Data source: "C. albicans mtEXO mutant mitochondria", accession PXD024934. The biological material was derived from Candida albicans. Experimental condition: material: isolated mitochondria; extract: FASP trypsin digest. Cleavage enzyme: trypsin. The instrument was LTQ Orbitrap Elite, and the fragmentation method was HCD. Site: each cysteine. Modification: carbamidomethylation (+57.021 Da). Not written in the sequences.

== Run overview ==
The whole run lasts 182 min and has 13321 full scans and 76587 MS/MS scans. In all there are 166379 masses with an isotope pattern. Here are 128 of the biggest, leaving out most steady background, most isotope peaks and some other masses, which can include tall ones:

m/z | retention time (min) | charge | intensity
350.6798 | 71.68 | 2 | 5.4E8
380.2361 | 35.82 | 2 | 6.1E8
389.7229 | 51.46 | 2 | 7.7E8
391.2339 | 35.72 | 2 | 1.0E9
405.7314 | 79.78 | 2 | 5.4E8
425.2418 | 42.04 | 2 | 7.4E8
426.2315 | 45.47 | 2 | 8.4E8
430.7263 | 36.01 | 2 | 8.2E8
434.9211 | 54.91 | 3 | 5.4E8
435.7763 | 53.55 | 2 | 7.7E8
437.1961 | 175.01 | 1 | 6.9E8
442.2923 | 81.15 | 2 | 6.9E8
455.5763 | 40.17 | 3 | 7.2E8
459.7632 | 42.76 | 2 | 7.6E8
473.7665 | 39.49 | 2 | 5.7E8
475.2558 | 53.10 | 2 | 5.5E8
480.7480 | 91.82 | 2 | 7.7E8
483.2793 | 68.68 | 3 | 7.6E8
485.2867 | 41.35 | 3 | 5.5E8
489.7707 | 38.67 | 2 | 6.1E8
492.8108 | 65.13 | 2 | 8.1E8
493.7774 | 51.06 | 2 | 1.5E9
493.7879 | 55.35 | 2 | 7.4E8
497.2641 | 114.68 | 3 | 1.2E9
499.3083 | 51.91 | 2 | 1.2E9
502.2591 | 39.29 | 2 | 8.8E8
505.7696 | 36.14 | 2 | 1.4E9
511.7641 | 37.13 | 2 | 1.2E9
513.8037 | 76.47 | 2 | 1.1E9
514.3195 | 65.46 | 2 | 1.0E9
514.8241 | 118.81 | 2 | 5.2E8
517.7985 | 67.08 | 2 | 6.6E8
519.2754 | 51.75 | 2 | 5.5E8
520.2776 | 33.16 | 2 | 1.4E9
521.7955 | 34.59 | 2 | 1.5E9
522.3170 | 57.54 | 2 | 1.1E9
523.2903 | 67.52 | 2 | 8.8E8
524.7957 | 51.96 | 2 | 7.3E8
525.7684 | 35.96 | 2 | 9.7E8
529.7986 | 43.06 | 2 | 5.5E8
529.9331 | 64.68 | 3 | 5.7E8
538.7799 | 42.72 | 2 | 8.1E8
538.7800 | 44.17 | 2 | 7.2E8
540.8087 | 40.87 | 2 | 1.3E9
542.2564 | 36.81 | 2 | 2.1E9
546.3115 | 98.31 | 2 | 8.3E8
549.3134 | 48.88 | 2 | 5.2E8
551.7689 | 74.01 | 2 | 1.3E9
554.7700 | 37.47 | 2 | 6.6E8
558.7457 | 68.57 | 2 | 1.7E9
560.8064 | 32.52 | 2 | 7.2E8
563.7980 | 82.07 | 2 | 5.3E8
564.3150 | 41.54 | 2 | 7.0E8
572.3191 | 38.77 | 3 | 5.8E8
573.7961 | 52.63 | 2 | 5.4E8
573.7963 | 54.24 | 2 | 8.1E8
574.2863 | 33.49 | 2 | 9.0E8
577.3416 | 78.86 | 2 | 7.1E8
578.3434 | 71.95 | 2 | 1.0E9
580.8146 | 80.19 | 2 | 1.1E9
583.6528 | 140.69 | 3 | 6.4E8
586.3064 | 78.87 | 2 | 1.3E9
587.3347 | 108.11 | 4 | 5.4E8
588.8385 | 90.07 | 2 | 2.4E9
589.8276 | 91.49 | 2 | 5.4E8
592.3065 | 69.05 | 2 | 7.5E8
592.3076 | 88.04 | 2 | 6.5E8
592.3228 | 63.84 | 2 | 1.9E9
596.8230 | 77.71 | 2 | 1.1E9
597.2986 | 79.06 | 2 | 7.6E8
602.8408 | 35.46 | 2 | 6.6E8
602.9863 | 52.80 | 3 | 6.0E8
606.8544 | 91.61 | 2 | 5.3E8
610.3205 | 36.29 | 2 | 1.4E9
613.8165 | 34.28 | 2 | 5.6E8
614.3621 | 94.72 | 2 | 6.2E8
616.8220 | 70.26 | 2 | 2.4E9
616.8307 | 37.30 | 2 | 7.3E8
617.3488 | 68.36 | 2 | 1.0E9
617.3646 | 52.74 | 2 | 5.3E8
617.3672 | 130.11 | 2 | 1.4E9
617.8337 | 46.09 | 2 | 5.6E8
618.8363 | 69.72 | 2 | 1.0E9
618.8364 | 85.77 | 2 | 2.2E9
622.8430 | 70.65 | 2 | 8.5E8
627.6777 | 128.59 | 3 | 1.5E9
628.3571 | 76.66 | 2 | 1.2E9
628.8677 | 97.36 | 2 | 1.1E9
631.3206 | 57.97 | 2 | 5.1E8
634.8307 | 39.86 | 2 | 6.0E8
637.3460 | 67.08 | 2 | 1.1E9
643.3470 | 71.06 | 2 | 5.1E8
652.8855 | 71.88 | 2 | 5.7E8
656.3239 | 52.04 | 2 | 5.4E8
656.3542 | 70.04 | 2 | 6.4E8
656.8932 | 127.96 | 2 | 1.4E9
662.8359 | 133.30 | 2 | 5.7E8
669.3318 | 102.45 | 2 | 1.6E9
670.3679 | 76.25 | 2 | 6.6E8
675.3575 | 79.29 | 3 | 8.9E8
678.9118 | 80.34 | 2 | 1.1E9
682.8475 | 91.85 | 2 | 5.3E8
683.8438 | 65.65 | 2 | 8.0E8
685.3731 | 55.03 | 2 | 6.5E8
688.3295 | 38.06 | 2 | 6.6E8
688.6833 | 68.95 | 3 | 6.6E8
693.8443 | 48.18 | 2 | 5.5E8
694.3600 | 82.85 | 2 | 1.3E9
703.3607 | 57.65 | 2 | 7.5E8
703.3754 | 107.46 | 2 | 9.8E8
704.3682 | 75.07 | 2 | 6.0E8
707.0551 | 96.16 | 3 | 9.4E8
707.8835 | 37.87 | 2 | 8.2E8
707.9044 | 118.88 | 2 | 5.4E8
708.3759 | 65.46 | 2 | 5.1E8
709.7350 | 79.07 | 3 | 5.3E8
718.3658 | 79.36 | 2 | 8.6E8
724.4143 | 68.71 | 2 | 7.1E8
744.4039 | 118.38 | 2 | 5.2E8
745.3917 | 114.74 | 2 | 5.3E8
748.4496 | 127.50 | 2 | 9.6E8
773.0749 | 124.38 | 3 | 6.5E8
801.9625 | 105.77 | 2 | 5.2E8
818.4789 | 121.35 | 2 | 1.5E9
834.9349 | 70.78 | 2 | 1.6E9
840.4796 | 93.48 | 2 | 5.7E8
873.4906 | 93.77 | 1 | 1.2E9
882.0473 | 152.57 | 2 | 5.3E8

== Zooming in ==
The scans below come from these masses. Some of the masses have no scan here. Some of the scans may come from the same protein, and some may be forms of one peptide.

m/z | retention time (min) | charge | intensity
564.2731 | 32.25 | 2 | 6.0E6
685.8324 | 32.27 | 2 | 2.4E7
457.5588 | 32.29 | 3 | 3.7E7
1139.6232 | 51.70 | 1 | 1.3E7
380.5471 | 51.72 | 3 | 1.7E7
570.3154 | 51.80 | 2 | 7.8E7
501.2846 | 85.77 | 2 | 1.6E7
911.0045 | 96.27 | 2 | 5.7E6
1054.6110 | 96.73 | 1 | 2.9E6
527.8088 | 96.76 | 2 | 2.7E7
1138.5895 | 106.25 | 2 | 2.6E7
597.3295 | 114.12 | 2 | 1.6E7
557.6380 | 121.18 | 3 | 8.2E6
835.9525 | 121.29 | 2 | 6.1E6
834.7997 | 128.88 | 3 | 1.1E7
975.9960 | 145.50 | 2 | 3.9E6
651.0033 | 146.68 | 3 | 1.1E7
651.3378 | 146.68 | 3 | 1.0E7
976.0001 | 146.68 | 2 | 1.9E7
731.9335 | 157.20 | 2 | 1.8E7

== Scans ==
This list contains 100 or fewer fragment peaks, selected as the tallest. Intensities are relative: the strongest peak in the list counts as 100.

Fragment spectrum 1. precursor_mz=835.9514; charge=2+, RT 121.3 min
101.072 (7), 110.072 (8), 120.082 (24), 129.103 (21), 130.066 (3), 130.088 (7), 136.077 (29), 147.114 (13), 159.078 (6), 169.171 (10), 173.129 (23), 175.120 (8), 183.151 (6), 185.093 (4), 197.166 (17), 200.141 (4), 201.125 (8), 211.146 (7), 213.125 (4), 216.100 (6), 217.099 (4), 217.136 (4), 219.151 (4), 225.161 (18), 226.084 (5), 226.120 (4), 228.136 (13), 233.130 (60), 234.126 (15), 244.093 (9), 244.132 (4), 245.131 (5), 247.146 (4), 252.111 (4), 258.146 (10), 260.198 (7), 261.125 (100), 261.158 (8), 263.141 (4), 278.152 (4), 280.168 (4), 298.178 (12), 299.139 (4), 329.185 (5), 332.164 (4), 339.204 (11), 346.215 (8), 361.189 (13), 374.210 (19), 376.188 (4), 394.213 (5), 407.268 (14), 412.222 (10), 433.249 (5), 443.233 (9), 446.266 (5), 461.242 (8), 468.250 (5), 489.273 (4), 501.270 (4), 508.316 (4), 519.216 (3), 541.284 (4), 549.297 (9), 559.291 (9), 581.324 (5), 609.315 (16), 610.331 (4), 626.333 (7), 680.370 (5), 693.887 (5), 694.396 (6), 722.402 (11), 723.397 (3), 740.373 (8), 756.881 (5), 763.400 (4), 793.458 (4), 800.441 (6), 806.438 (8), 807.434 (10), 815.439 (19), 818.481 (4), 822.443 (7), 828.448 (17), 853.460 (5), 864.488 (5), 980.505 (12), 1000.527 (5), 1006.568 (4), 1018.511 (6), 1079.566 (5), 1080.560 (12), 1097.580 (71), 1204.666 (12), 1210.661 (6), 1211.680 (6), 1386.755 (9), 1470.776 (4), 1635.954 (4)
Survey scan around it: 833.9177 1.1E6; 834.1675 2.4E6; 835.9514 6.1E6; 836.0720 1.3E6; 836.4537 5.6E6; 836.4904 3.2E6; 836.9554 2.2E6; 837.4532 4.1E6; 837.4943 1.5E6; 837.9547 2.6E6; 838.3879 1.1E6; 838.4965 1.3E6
Best candidate: SLPYIPFINHLDNK
Conf.: 99%
Close rivals: none close
Peak identities: 1097.58 (y9), 136.08 (immonium Y), 120.08 (immonium F), 173.13 (a2), 129.10 (y1-H2O), 374.21 (LPY internal), 609.32 (PFINH internal), 147.11 (y1), 1080.56 (y9-NH3), 298.18 (b3), 722.40 (PFINHL internal), 549.30 (y9²⁺), 443.23 (b4-H2O), 740.37 (y6), 461.24 (b4), 201.13 (b2), 261.16 (y2), 110.07 (immonium H), 130.09 (y1-NH3), 626.33 (y5), 1210.66 (y10), 800.44 (b7-H2O), 1079.57 (y9-H2O), 853.46 (y7), 433.25 (a4), 1000.53 (y8), 280.17 (b3-H2O), 489.27 (y4), 376.19 (y3), 244.13 (y2-NH3), 1470.78 (y12)

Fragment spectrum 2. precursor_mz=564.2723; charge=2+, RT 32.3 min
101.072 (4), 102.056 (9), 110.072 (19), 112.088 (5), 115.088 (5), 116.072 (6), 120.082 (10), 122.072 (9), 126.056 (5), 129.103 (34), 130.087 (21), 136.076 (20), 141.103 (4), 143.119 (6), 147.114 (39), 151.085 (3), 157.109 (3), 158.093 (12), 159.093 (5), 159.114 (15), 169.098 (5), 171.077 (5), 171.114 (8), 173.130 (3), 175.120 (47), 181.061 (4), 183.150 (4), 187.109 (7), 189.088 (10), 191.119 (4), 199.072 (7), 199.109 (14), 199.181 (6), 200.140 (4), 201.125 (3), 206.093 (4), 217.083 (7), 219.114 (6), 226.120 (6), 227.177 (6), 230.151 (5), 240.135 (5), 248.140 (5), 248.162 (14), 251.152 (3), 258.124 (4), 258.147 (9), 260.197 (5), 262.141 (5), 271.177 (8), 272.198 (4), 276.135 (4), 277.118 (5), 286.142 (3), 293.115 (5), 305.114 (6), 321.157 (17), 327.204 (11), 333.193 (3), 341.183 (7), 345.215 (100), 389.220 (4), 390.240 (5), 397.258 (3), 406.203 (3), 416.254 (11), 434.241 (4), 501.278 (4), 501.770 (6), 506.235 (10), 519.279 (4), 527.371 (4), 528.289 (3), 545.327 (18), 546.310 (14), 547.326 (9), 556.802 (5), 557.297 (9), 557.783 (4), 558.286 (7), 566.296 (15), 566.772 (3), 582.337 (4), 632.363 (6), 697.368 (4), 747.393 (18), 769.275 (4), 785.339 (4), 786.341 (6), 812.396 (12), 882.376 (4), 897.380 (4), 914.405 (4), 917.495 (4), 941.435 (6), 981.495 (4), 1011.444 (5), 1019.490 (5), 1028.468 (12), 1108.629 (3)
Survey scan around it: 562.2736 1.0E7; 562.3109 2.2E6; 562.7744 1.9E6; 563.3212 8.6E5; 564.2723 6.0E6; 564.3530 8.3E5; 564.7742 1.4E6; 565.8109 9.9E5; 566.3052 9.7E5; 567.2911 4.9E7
Best candidate: VSEDDANHIK
Conf.: 99%
Close rivals: none close
Peak identities: 147.11 (y1), 129.10 (y1-H2O), 130.09 (y1-NH3), 110.07 (immonium H), 159.11 (a2), 812.40 (y7), 1028.47 (y9), 102.06 (immonium E), 187.11 (b2), 941.44 (y8), 169.10 (b2-H2O), 260.20 (y2), 1011.44 (y9-NH3), 697.37 (y6), 582.34 (y5), 397.26 (y3)

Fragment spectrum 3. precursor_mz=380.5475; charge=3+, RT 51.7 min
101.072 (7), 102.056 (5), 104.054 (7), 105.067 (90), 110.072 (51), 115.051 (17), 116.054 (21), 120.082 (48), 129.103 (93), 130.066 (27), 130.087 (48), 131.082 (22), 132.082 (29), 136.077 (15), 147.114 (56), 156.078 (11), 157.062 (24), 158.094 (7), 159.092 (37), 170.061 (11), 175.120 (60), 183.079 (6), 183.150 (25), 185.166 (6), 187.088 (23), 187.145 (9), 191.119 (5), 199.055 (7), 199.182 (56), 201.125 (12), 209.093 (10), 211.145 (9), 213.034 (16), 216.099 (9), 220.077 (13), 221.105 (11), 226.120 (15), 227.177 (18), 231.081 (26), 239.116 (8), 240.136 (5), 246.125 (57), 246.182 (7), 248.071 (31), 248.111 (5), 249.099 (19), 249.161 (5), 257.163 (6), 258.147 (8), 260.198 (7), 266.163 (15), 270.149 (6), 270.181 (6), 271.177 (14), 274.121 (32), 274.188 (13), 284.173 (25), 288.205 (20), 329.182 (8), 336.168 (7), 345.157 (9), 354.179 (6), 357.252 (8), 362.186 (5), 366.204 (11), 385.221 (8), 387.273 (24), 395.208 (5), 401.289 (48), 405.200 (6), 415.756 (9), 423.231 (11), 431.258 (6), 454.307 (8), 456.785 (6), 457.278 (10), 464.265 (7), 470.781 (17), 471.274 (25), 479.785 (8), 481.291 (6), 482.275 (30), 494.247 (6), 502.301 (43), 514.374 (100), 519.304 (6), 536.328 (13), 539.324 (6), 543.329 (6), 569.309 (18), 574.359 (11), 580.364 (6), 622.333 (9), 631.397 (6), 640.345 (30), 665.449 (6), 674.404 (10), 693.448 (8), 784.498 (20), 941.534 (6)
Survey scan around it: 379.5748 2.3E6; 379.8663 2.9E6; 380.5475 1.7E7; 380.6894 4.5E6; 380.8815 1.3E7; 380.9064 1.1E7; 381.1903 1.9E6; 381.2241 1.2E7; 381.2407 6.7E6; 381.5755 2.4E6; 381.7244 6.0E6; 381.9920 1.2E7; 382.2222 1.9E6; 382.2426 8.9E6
Best candidate: LISWASPTHK
Conf.: 99%
Close rivals: none close
Peak identities: 129.10 (y1-H2O), 199.18 (a2), 147.11 (y1), 110.07 (immonium H), 130.09 (y1-NH3), 159.09 (immonium W), 640.35 (y6), 482.28 (y4), 284.17 (y2), 569.31 (y5), 227.18 (b2), 266.16 (y2-H2O), 345.16 (SWA internal), 622.33 (y6-H2O), 385.22 (y3), 464.27 (y4-H2O), 336.17 (PTH internal), 405.20 (y7-NH3²⁺)

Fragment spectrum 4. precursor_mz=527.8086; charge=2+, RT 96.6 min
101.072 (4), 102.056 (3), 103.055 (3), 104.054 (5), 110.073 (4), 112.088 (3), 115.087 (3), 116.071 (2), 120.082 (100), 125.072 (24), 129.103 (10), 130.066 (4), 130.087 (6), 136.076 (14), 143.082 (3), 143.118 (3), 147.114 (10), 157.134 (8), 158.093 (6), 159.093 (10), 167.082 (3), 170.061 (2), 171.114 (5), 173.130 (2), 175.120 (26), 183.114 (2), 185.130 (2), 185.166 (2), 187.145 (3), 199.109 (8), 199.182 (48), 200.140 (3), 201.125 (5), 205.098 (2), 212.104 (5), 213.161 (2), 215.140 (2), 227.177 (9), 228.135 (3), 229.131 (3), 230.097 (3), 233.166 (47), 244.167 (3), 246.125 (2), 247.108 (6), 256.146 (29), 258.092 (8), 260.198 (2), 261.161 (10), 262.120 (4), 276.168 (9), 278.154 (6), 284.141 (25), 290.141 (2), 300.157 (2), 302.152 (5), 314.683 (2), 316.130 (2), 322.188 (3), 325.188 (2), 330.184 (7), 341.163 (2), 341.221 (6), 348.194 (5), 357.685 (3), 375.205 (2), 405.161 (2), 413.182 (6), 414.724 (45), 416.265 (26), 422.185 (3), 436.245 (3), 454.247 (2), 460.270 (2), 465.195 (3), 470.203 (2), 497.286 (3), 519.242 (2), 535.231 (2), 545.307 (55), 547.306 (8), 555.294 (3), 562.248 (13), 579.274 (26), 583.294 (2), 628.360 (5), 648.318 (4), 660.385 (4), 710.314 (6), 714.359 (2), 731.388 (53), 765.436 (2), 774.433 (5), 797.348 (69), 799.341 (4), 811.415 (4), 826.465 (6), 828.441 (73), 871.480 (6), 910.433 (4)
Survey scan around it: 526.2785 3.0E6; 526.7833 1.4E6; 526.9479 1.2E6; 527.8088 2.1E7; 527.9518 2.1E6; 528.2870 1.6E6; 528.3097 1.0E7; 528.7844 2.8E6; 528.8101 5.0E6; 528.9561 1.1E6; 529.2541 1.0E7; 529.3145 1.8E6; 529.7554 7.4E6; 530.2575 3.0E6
Best candidate: IIPWEGLAR
Conf.: 99%
Close rivals: none close
Peak identities: 828.44 (y7), 545.31 (y5), 731.39 (y6), 199.18 (a2), 414.72 (y7²⁺), 416.27 (y4), 175.12 (y1), 159.09 (immonium W), 227.18 (b2), 413.18 (PWE internal), 158.09 (y1-NH3), 811.42 (y7-NH3), 357.69 (y6-NH3²⁺), 229.13 (y2-NH3), 112.09 (immonium R-NH3), 102.06 (immonium E), 300.16 (EGL internal), 714.36 (y6-NH3), 470.20 (PWEG internal), 583.29 (PWEGL internal)

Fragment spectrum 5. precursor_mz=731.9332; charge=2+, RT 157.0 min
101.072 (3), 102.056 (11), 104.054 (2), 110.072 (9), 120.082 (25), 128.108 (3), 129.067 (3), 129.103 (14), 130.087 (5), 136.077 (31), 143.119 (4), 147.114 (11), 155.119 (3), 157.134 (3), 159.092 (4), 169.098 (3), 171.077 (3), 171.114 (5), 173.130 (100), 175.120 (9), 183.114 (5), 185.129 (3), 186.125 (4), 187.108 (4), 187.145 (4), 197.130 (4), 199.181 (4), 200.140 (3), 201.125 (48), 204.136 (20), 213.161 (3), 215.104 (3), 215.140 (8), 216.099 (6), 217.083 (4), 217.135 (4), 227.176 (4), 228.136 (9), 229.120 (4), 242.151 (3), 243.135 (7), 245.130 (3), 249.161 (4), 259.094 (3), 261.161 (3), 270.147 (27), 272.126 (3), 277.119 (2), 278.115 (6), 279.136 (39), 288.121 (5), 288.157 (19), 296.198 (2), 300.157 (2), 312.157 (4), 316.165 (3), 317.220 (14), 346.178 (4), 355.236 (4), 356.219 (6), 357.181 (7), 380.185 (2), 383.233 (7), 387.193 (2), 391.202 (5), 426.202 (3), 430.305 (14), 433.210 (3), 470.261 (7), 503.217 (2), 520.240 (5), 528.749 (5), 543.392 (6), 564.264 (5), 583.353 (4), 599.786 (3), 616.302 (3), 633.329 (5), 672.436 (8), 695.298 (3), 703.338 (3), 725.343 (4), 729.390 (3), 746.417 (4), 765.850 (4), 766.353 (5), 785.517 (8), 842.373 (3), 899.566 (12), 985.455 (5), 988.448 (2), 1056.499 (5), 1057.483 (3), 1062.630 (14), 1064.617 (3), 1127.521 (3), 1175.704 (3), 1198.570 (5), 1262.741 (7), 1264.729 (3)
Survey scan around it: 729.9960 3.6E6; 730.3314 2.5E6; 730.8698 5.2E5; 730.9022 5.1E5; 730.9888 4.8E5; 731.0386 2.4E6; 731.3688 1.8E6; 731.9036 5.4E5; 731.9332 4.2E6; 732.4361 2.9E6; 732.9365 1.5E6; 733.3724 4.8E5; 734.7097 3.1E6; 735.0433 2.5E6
Best candidate: SLSLYNLEILLGK
Conf.: 99%
Close rivals: none close
Peak identities: 173.13 (a2), 201.13 (b2), 136.08 (immonium Y), 270.15 (b3-H2O), 204.14 (y2), 288.16 (b3), 1062.63 (y9), 129.10 (y1-H2O), 430.31 (y4), 317.22 (y3), 899.57 (y8), 147.11 (y1), 102.06 (immonium E), 228.14 (NL internal), 785.52 (y7), 672.44 (y6), 215.14 (LE-CO internal), 383.23 (b4-H2O), 243.14 (LE internal), 470.26 (NLEI internal), 1262.74 (y11), 357.18 (NLE internal), 543.39 (y5), 356.22 (LEI internal), 278.12 (YN internal), 130.09 (y1-NH3), 391.20 (LYN internal), 171.11 (LG internal), 520.24 (YNLE internal), 183.11 (b2-H2O), 186.13 (y2-H2O), 187.11 (y2-NH3), 227.18 (IL internal), 199.18 (IL-CO internal), 143.12 (LG-CO internal), 200.14 (NL-CO internal), 1175.70 (y10)

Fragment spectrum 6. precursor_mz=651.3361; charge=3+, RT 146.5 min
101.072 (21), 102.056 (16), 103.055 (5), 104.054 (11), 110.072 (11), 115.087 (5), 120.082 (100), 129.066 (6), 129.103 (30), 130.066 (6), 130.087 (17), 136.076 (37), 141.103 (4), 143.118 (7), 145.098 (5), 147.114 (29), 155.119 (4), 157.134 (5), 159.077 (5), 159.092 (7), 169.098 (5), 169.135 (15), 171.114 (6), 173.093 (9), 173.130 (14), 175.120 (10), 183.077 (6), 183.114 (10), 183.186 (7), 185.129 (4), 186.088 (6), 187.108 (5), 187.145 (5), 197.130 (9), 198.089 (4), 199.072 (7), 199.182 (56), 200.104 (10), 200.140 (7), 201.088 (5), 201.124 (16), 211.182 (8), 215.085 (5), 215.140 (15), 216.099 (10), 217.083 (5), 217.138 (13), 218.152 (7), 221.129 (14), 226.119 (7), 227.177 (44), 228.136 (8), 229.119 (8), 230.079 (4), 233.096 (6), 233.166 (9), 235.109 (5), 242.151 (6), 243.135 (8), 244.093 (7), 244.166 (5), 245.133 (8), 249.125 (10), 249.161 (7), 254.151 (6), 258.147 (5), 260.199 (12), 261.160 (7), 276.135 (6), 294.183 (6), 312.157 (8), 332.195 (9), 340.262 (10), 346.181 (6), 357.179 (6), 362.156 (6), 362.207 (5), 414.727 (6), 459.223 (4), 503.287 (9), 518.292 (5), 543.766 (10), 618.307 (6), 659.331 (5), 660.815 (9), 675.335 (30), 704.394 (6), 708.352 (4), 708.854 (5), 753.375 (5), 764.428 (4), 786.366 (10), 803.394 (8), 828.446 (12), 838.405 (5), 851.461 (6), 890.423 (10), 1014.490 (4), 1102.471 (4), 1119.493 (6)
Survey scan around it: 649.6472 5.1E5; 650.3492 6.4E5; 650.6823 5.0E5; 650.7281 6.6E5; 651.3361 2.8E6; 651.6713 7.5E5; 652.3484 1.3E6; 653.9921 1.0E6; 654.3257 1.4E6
Best candidate: LLIMTFLDNSQGDNELK with an M+1 precursor
Conf.: 99%
Close rivals: none close
Peak identities: 120.08 (immonium F), 199.18 (a2), 227.18 (b2), 129.10 (y1-H2O), 675.34 (y6), 147.11 (y1), 101.07 (immonium Q), 130.09 (y1-NH3), 102.06 (immonium E), 260.20 (y2), 104.05 (immonium M), 340.26 (b3), 890.42 (y8), 786.37 (y7-NH3), 503.29 (y4), 803.39 (y7), 1119.49 (y10), 346.18 (IMT internal), 618.31 (y5), 357.18 (NEL internal), 362.21 (TFL internal), 1102.47 (y10-NH3)

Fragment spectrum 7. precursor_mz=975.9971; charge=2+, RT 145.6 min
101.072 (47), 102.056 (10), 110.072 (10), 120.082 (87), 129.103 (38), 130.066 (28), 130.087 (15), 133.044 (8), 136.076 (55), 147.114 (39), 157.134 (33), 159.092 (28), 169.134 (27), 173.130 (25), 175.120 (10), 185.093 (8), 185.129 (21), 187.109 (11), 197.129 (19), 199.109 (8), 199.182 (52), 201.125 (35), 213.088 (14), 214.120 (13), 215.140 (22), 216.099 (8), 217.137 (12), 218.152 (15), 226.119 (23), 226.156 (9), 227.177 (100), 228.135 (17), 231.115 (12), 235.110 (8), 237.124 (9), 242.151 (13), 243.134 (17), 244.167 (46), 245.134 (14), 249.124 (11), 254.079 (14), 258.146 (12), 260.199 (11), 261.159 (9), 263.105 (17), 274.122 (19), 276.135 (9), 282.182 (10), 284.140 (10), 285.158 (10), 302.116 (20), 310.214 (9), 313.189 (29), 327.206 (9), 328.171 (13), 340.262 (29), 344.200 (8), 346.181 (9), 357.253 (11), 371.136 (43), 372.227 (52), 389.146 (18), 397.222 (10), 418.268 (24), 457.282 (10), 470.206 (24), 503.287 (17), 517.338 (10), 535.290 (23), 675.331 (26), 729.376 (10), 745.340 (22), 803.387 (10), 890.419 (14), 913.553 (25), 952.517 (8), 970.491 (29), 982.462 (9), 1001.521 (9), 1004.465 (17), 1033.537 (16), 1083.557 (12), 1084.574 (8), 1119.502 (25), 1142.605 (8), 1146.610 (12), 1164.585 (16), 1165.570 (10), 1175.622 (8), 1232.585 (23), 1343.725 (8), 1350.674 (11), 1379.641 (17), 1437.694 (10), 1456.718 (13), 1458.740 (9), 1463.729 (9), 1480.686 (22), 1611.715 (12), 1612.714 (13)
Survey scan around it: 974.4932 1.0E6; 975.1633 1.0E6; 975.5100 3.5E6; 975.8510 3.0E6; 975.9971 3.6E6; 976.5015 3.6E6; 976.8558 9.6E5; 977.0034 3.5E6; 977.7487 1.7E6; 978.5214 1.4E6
Best candidate: LLIMTFLDNSQGDNELK
Conf.: 99%
Close rivals: none close
Peak identities: 227.18 (b2), 120.08 (immonium F), 199.18 (a2), 101.07 (immonium Q), 147.11 (y1), 129.10 (y1-H2O), 340.26 (b3), 675.33 (y6), 1119.50 (y10), 1232.59 (y11), 1480.69 (y13), 1004.47 (y9), 503.29 (y4), 1379.64 (y12), 130.09 (y1-NH3), 890.42 (y8), 328.17 (IMT-H2O internal), 1612.71 (y14 isotope), 1611.72 (y14), 260.20 (y2), 803.39 (y7), 102.06 (immonium E), 346.18 (IMT internal)
Apparently also in the isolation window: ALQFNPDNRPTATELLNDPWLVSIAK (3+), giving 185.13 (b2), 218.15 (y2), 313.19 (b3), 418.27 (y4), 517.34 (y5), 913.55 (y8)

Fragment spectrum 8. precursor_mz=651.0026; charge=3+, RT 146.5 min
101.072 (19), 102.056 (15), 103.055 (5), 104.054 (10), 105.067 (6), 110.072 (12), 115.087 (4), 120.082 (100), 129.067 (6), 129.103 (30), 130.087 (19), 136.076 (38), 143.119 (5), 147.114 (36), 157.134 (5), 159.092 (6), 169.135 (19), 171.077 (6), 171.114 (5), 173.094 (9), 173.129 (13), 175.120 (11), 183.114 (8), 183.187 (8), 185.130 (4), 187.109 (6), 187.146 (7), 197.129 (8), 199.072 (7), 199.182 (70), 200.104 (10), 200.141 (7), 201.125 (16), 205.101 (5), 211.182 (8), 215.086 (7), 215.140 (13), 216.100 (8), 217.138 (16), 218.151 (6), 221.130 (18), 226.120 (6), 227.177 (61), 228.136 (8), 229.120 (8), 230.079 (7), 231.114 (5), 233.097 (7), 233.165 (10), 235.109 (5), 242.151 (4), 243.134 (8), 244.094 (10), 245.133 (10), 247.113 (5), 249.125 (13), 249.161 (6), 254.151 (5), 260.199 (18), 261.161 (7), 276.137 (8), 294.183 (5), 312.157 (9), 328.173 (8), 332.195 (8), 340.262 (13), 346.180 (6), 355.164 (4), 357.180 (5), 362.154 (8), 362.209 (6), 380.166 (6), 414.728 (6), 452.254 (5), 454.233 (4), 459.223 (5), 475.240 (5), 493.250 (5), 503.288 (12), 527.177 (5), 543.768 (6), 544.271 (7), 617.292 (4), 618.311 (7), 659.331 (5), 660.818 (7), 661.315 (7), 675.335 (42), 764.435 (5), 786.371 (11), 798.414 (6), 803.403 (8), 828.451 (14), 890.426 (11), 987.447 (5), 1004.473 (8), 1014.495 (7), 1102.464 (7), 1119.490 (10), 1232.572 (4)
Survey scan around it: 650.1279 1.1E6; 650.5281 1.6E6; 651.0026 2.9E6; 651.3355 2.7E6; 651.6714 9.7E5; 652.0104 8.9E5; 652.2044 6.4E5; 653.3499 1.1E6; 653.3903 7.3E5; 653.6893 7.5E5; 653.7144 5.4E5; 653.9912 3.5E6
The same neutral mass as scan 7, at another charge. Shared peaks include scan 7's y2, y4, y6, y7, y8, y9, y10 and y11.
Best candidate: LLIMTFLDNSQGDNELK
Conf.: 99%
Close rivals: none close
Peak identities: 120.08 (immonium F), 199.18 (a2), 227.18 (b2), 675.34 (y6), 147.11 (y1), 129.10 (y1-H2O), 101.07 (immonium Q), 130.09 (y1-NH3), 260.20 (y2), 221.13 (TF-CO internal), 201.13 (LD-CO internal), 217.14 (IM-CO internal), 102.06 (immonium E), 249.13 (TF internal), 340.26 (b3), 215.14 (EL-CO internal), 503.29 (y4), 786.37 (y7-NH3), 890.43 (y8), 245.13 (IM internal), 244.09 (NE internal), 1119.49 (y10), 104.05 (immonium M), 233.17 (FL-CO internal), 362.15 (MTF-H2O internal), 243.13 (EL internal), 328.17 (IMT-H2O internal), 803.40 (y7), 216.10 (SQ internal), 229.12 (LD internal), 1004.47 (y9), 618.31 (y5), 233.10 (MT internal), 1102.46 (y10-NH3), 215.09 (MT-H2O internal), 261.16 (FL internal), 230.08 (DN internal), 362.21 (TFL internal), 346.18 (IMT internal), 380.17 (MTF internal), 357.18 (NEL internal), 987.45 (y9-NH3), 205.10 (MT-CO internal), 493.25 (IMTF internal), 231.11 (TF-H2O internal), 1232.57 (y11)

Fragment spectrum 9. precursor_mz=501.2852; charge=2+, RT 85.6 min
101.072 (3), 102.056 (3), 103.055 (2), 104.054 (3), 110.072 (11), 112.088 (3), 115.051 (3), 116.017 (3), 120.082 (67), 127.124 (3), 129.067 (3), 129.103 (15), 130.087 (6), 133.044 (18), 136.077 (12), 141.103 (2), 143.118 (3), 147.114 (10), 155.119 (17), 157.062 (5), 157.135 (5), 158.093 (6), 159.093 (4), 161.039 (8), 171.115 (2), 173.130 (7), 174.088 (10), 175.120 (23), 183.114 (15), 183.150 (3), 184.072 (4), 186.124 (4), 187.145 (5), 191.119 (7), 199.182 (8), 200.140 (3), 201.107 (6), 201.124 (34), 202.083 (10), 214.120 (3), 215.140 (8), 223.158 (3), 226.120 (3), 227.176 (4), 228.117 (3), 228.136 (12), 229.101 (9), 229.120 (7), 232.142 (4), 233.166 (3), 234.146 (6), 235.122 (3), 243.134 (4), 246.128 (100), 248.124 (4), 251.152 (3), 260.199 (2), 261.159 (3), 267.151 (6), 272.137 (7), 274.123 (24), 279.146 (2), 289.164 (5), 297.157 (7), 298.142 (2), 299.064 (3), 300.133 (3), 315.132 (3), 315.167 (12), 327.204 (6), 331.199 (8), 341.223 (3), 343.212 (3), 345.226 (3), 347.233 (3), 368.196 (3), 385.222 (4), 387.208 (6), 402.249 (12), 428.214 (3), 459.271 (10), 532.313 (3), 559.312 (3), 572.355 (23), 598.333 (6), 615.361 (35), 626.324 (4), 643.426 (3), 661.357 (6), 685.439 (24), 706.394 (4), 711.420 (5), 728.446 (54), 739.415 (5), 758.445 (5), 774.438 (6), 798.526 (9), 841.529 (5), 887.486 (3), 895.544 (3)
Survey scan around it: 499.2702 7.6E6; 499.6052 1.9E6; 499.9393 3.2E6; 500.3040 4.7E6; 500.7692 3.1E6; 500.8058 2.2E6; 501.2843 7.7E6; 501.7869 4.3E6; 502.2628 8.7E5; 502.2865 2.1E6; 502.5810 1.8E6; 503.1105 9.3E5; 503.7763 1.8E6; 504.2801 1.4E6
Best candidate: CLLNVLNR
Conf.: 99%
Close rivals: none close
Peak identities: 246.13 (a2), 728.45 (y6), 615.36 (y5), 274.12 (b2), 175.12 (y1), 133.04 (a1), 402.25 (y3), 272.14 (y2-NH3), 387.21 (b3), 327.20 (LNV internal), 598.33 (y5-NH3), 158.09 (y1-NH3), 289.16 (y2), 711.42 (y6-NH3), 841.53 (y7), 385.22 (y3-NH3), 341.22 (LLN internal), 112.09 (immonium R-NH3)
Apparently also in the isolation window: NSLLLNIGR (2+), giving 202.08 (b2), 232.14 (y2), 315.17 (b3), 345.23 (y3), 459.27 (y4), 572.36 (y5), 685.44 (y6), 798.53 (y7)

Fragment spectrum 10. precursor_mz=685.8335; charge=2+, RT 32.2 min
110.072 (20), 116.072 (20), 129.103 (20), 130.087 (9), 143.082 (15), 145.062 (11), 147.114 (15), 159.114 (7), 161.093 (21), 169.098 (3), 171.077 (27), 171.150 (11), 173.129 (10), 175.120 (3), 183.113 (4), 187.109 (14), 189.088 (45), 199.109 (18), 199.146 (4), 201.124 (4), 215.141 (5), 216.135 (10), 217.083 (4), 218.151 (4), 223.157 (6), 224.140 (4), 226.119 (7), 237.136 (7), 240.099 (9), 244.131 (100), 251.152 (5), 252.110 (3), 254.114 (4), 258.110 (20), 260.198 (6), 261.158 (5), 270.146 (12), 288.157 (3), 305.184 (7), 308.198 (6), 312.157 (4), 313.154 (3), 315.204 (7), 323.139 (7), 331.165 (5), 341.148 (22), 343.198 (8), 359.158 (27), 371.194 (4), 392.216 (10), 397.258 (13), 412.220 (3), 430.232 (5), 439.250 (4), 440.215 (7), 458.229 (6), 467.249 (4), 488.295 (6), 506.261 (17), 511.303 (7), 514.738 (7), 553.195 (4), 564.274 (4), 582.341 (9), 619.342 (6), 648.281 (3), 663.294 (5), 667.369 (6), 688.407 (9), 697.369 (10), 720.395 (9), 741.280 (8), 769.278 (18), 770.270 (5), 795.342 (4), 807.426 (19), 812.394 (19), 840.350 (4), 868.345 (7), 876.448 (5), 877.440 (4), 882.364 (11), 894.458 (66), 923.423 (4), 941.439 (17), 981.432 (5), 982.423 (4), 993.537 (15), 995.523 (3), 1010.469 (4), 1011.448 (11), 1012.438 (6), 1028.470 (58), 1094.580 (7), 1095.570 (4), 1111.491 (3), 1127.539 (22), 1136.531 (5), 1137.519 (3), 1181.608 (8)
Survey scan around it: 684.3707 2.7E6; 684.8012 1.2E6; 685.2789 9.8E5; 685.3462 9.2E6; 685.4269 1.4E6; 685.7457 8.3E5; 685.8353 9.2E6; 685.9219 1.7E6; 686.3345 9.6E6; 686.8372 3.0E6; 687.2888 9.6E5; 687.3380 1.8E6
Compared with scan 2, this peptide measures about 243.12 Da heavier. The two peak together, so the shorter may have broken off the longer in the ion source. The peaks in common include that scan's y1, y2, y3, y5, y6, y7, y8 and y9. Shifted by that mass: that scan's b2 to 430.23 (b5 here).
Best candidate: SGVVSEDDANHIK
Conf.: 99%
Close rivals: none close
Peak identities: 244.13 (b3), 1028.47 (y9), 1127.54 (y10), 110.07 (immonium H), 129.10 (y1-H2O), 812.39 (y7), 941.44 (y8), 147.11 (y1), 397.26 (y3), 145.06 (b2), 1011.45 (y9-NH3), 216.14 (a3), 697.37 (y6), 582.34 (y5), 130.09 (y1-NH3), 343.20 (b4), 315.20 (a4), 514.74 (y9²⁺), 511.30 (y4), 226.12 (b3-H2O), 260.20 (y2), 430.23 (b5), 564.27 (y10²⁺), 923.42 (y8-H2O), 412.22 (b5-H2O)

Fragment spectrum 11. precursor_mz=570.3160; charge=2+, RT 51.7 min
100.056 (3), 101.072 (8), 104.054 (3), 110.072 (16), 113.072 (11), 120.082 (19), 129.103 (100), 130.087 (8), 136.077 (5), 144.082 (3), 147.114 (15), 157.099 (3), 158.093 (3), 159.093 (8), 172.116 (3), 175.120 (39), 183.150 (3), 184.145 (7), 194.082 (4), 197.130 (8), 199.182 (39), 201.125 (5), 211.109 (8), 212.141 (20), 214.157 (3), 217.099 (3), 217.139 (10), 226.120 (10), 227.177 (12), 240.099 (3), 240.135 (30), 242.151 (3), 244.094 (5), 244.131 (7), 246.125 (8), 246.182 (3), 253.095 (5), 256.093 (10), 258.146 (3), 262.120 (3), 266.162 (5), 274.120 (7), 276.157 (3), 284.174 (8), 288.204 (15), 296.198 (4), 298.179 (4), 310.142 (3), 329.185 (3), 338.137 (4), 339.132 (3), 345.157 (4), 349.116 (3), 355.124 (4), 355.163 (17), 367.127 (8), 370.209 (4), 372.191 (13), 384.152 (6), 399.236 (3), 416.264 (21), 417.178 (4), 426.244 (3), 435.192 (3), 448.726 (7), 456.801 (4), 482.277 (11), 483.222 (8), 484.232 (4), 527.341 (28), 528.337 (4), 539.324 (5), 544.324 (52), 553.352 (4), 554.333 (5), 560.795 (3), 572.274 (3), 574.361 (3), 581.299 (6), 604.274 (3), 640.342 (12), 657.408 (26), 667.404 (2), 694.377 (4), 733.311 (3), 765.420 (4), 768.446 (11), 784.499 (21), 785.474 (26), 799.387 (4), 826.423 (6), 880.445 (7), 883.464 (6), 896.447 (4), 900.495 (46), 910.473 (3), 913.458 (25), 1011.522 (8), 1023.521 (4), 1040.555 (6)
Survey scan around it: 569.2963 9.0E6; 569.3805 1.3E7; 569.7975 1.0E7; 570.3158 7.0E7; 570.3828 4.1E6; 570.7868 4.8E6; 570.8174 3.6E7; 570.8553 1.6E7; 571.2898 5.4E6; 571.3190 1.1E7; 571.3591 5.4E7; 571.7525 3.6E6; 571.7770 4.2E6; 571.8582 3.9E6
Same neutral mass as scan 3, at another charge and at about the same time. Recurring here: scan 3's b2, y1, y2, y4 and y6.
Best candidate: LISWASPTHK
Conf.: 99%
Close rivals: none close
Peak identities: 129.10 (y1-H2O), 199.18 (a2), 913.46 (y8), 110.07 (immonium H), 147.11 (y1), 640.34 (y6), 227.18 (b2), 482.28 (y4), 130.09 (y1-NH3), 159.09 (immonium W), 284.17 (y2), 826.42 (y7), 266.16 (y2-H2O), 296.20 (b3-H2O)

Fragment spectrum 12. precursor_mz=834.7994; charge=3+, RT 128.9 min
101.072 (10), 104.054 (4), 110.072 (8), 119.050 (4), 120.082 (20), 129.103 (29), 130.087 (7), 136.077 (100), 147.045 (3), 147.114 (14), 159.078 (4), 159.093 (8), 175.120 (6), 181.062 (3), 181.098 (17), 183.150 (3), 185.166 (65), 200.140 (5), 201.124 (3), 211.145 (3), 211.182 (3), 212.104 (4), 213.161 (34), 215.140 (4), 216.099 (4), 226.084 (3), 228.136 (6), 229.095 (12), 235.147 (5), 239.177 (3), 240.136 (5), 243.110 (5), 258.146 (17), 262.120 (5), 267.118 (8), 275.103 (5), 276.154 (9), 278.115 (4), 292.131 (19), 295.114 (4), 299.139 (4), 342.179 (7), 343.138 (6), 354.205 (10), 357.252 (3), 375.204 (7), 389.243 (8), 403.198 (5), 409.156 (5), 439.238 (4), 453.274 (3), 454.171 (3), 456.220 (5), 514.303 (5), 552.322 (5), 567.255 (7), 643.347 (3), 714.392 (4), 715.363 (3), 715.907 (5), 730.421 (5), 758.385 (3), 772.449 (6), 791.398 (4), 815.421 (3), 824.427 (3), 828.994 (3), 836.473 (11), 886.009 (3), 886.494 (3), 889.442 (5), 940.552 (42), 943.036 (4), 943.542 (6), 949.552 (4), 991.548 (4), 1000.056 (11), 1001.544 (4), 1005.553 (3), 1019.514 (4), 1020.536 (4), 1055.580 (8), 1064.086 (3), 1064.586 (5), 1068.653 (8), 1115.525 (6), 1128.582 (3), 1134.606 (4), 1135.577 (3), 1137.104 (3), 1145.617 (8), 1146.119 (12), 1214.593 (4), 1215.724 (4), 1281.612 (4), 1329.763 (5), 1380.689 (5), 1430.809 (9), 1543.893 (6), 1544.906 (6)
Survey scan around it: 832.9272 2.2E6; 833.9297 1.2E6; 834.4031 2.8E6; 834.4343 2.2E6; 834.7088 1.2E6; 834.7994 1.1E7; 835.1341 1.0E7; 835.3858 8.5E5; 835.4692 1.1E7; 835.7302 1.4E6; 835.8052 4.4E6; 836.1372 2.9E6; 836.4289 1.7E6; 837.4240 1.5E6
Best candidate: LVYQNNNLLTNFKPINNLIEK
Conf.: 99%
Close rivals: none close
Peak identities: 136.08 (immonium Y), 185.17 (a2), 940.55 (y8), 213.16 (b2), 129.10 (y1-H2O), 120.08 (immonium F), 292.13 (YQ internal), 258.15 (y2-H2O), 147.11 (y1), 1146.12 (y19²⁺ isotope), 229.10 (NN internal), 1000.06 (y17²⁺), 101.07 (immonium Q), 276.15 (y2), 1430.81 (y12), 1145.62 (y19²⁺), 1068.65 (y9), 389.24 (y3), 1055.58 (y18-NH3²⁺), 342.18 (NNL internal), 130.09 (y1-NH3), 1544.91 (y13 isotope), 228.14 (NL internal), 772.45 (y13²⁺), 343.14 (NNN internal), 943.54 (y16²⁺ isotope), 1543.89 (y13), 200.14 (NL-CO internal), 262.12 (NF internal), 456.22 (NNNL internal), 1329.76 (y11), 1064.59 (y18²⁺ isotope), 715.91 (y12²⁺), 730.42 (y6), 243.11 (QN internal), 215.14 (LT internal), 216.10 (TN internal), 991.55 (y17-NH3²⁺), 1215.72 (y10), 943.04 (y16²⁺), 183.15 (PI-CO internal), 211.15 (PI internal), 1137.10 (y19-NH3²⁺), 828.99 (y14²⁺), 1064.09 (y18²⁺), 886.01 (y15²⁺)

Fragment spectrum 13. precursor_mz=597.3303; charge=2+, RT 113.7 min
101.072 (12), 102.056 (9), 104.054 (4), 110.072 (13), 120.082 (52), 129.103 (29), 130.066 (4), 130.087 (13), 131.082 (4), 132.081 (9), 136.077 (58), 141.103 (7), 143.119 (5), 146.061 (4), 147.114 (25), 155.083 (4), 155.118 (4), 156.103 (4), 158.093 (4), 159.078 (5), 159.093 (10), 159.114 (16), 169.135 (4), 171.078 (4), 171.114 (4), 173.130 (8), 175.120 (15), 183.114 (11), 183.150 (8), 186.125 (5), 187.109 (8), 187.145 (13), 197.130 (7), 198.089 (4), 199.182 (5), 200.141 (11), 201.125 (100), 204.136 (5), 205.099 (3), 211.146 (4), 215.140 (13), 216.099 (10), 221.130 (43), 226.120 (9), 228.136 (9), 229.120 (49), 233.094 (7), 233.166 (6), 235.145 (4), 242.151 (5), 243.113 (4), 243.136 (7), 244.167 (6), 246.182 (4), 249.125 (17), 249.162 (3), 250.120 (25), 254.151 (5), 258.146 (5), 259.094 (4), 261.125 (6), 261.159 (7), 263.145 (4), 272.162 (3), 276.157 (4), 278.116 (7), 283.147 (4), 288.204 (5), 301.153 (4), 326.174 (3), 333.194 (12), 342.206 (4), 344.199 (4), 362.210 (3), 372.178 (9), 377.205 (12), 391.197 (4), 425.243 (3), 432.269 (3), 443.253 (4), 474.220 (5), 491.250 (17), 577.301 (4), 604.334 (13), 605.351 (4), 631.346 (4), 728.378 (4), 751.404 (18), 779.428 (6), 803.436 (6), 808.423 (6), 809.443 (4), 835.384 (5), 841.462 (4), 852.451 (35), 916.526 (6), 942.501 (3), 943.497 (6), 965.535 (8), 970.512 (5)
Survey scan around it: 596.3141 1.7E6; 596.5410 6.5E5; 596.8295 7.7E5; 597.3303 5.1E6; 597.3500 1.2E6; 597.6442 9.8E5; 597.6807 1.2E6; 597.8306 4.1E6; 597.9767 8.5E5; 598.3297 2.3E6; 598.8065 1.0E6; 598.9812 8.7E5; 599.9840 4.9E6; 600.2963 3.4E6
Best candidate: DLITFINTEK
Conf.: 99%
Close rivals: none close
Peak identities: 201.13 (a2), 120.08 (immonium F), 229.12 (b2), 852.45 (y7), 129.10 (y1-H2O), 147.11 (y1), 751.40 (y6), 491.25 (y4), 130.09 (y1-NH3), 604.33 (y5), 377.21 (y3), 102.06 (immonium E), 965.54 (y8), 258.15 (y2-H2O), 474.22 (y4-NH3), 342.21 (b3), 344.20 (ITF-H2O internal), 443.25 (b4), 276.16 (y2), 425.24 (b4-H2O), 362.21 (ITF internal)

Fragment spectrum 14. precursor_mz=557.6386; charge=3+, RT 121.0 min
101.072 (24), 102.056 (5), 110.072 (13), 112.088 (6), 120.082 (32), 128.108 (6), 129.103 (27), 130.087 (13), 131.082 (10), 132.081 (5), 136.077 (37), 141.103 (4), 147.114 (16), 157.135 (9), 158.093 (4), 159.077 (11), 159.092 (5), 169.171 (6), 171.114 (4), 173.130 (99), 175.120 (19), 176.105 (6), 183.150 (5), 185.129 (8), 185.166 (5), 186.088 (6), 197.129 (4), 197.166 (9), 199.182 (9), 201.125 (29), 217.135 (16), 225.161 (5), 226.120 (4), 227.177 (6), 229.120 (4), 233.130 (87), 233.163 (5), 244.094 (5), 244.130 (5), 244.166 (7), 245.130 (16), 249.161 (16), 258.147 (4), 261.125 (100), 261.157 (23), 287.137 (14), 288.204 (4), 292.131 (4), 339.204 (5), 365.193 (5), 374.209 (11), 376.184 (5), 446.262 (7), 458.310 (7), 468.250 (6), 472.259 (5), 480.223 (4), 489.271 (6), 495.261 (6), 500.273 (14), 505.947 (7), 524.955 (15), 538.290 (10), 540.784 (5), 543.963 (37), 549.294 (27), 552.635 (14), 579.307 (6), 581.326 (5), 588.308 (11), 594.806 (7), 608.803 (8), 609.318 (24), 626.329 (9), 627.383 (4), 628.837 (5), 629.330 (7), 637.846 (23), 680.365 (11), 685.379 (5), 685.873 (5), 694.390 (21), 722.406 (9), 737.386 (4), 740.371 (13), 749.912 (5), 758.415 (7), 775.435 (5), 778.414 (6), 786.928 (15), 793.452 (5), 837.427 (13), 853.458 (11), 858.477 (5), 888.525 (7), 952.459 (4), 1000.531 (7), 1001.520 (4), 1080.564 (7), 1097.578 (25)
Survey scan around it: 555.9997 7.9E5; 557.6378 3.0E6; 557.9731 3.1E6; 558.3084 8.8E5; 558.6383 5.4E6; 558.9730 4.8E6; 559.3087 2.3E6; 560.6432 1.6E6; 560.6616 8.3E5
The same neutral mass as scan 1, in a different charge state and at about the same time. The peaks in common include that scan's y3, y4, y5, y6, y7, y8, y9 and y9²⁺.
Best candidate: SLPYIPFINHLDNK
Conf.: 99%
Close rivals: none close
Peak identities: 173.13 (a2), 136.08 (immonium Y), 120.08 (immonium F), 201.13 (b2), 549.29 (y9²⁺), 129.10 (y1-H2O), 1097.58 (y9), 609.32 (PFINH internal), 261.16 (y2), 147.11 (y1), 110.07 (immonium H), 130.09 (y1-NH3), 740.37 (y6), 374.21 (LPY internal), 853.46 (y7), 131.08 (y2²⁺), 722.41 (PFINHL internal), 626.33 (y5), 1000.53 (y8), 1080.56 (y9-NH3), 489.27 (y4), 244.13 (y2-NH3), 376.18 (y3), 540.78 (y9-NH3²⁺), 365.19 (INH internal), 472.26 (PFIN internal), 480.22 (NHLD internal)

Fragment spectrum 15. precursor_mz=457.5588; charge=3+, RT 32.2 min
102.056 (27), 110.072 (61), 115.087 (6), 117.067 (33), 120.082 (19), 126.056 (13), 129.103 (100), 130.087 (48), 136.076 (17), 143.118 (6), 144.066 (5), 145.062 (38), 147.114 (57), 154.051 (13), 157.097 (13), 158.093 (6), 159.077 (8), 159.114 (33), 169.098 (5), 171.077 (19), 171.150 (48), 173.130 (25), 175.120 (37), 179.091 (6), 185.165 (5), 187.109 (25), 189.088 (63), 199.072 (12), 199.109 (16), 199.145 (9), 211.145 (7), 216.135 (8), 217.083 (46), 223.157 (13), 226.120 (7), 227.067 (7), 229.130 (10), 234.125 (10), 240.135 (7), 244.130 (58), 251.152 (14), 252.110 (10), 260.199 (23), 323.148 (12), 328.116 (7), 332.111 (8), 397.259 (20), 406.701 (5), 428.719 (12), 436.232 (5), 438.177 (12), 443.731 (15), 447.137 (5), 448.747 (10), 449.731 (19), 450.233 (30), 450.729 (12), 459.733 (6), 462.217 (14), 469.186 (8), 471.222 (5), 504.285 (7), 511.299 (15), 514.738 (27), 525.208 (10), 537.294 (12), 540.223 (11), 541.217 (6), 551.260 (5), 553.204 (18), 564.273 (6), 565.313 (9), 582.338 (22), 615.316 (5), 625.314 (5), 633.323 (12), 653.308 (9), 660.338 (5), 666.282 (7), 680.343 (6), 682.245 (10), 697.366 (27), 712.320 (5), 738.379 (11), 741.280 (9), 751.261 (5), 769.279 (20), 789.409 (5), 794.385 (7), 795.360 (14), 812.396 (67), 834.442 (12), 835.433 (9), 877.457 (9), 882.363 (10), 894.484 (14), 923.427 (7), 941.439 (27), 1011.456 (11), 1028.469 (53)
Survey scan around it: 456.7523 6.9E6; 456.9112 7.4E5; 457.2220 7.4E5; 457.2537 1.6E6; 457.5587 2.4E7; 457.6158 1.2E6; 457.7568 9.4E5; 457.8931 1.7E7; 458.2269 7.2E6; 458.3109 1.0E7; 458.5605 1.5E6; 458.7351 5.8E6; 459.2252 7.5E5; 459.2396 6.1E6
The same neutral mass as scan 10, in a different charge state and at about the same time. The peaks in common include scan 10's y4, y5, y6, y7, y8, y9, y9²⁺ and y10²⁺.
Best candidate: SGVVSEDDANHIK
Conf.: 99%
Close rivals: none close
Peak identities: 129.10 (y1-H2O), 812.40 (y7), 110.07 (immonium H), 244.13 (b3), 147.11 (y1), 1028.47 (y9), 130.09 (y1-NH3), 145.06 (b2), 117.07 (a2), 514.74 (y9²⁺), 941.44 (y8), 102.06 (immonium E), 697.37 (y6), 260.20 (y2), 582.34 (y5), 397.26 (y3), 511.30 (y4), 462.22 (y8-H2O²⁺), 795.36 (y7-NH3), 323.15 (ANH internal), 438.18 (DANH internal), 565.31 (y5-NH3), 332.11 (SED internal), 216.14 (a3), 226.12 (b3-H2O), 923.43 (y8-H2O), 794.39 (y7-H2O), 564.27 (y10²⁺), 680.34 (y6-NH3), 406.70 (y7²⁺), 447.14 (SEDD internal), 436.23 (ANHI internal), 471.22 (y8²⁺)

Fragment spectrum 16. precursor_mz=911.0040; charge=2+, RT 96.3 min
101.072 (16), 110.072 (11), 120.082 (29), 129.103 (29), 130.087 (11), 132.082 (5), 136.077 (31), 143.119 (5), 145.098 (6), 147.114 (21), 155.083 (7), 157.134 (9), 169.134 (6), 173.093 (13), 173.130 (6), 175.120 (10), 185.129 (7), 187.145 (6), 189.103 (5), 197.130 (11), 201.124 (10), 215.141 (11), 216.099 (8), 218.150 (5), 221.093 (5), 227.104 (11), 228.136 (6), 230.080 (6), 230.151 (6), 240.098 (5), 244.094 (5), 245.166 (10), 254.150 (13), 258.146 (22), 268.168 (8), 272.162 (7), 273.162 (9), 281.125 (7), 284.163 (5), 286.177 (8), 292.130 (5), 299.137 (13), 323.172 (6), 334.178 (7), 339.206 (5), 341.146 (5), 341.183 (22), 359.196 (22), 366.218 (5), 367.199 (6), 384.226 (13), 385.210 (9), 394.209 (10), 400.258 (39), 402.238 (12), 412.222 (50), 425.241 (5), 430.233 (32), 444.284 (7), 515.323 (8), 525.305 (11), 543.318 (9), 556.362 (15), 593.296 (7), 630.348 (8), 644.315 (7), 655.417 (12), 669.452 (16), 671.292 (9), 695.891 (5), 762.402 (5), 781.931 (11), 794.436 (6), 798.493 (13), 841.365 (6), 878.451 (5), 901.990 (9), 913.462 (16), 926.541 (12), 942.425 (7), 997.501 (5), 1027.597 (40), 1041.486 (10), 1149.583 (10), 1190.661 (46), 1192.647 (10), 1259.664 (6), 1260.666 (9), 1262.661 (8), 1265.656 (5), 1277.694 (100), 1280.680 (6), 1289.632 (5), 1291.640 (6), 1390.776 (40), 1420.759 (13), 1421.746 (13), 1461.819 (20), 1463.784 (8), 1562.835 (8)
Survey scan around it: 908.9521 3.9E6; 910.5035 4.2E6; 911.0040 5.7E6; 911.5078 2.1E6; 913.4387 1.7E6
Best candidate: no peptide assigned

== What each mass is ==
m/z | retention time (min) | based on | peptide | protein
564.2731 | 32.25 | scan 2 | VSEDDANHIK | VMA13
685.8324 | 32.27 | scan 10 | SGVVSEDDANHIK | VMA13
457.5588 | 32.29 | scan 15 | SGVVSEDDANHIK | VMA13
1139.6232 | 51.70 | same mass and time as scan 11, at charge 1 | LISWASPTHK | VMA13
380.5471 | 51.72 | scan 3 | LISWASPTHK | VMA13
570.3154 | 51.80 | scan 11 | LISWASPTHK | VMA13
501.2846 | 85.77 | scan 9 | CLLNVLNR | VMA13
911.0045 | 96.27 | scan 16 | no label | -
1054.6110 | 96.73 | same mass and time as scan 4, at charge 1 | IIPWEGLAR | VMA13
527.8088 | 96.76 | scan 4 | IIPWEGLAR | VMA13
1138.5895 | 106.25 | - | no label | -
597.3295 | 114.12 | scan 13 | DLITFINTEK | VMA13
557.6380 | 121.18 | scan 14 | SLPYIPFINHLDNK | VMA13
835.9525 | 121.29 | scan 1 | SLPYIPFINHLDNK | VMA13
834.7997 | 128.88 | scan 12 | LVYQNNNLLTNFKPINNLIEK | VMA13
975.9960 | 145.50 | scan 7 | LLIMTFLDNSQGDNELK | VMA13
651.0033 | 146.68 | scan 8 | LLIMTFLDNSQGDNELK | VMA13
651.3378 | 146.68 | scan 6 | LLIMTFLDNSQGDNELK with an M+1 precursor | VMA13
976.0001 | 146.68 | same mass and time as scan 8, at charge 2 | LLIMTFLDNSQGDNELK | VMA13
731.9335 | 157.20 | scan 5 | SLSLYNLEILLGK | VMA13

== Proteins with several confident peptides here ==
- Scans 1, 2, 3, 4, 5, 6, 7, 8, 9, 10, 11, 12, 13, 14 and 15: 10 peptides of V-type proton ATPase subunit H (VMA13, A0A1D8PSX0). These scans cover residues 26-47, 71-78, 116-129, 135-147, 195-215, 359-368, 423-432 and 438-454 of its 469 residues.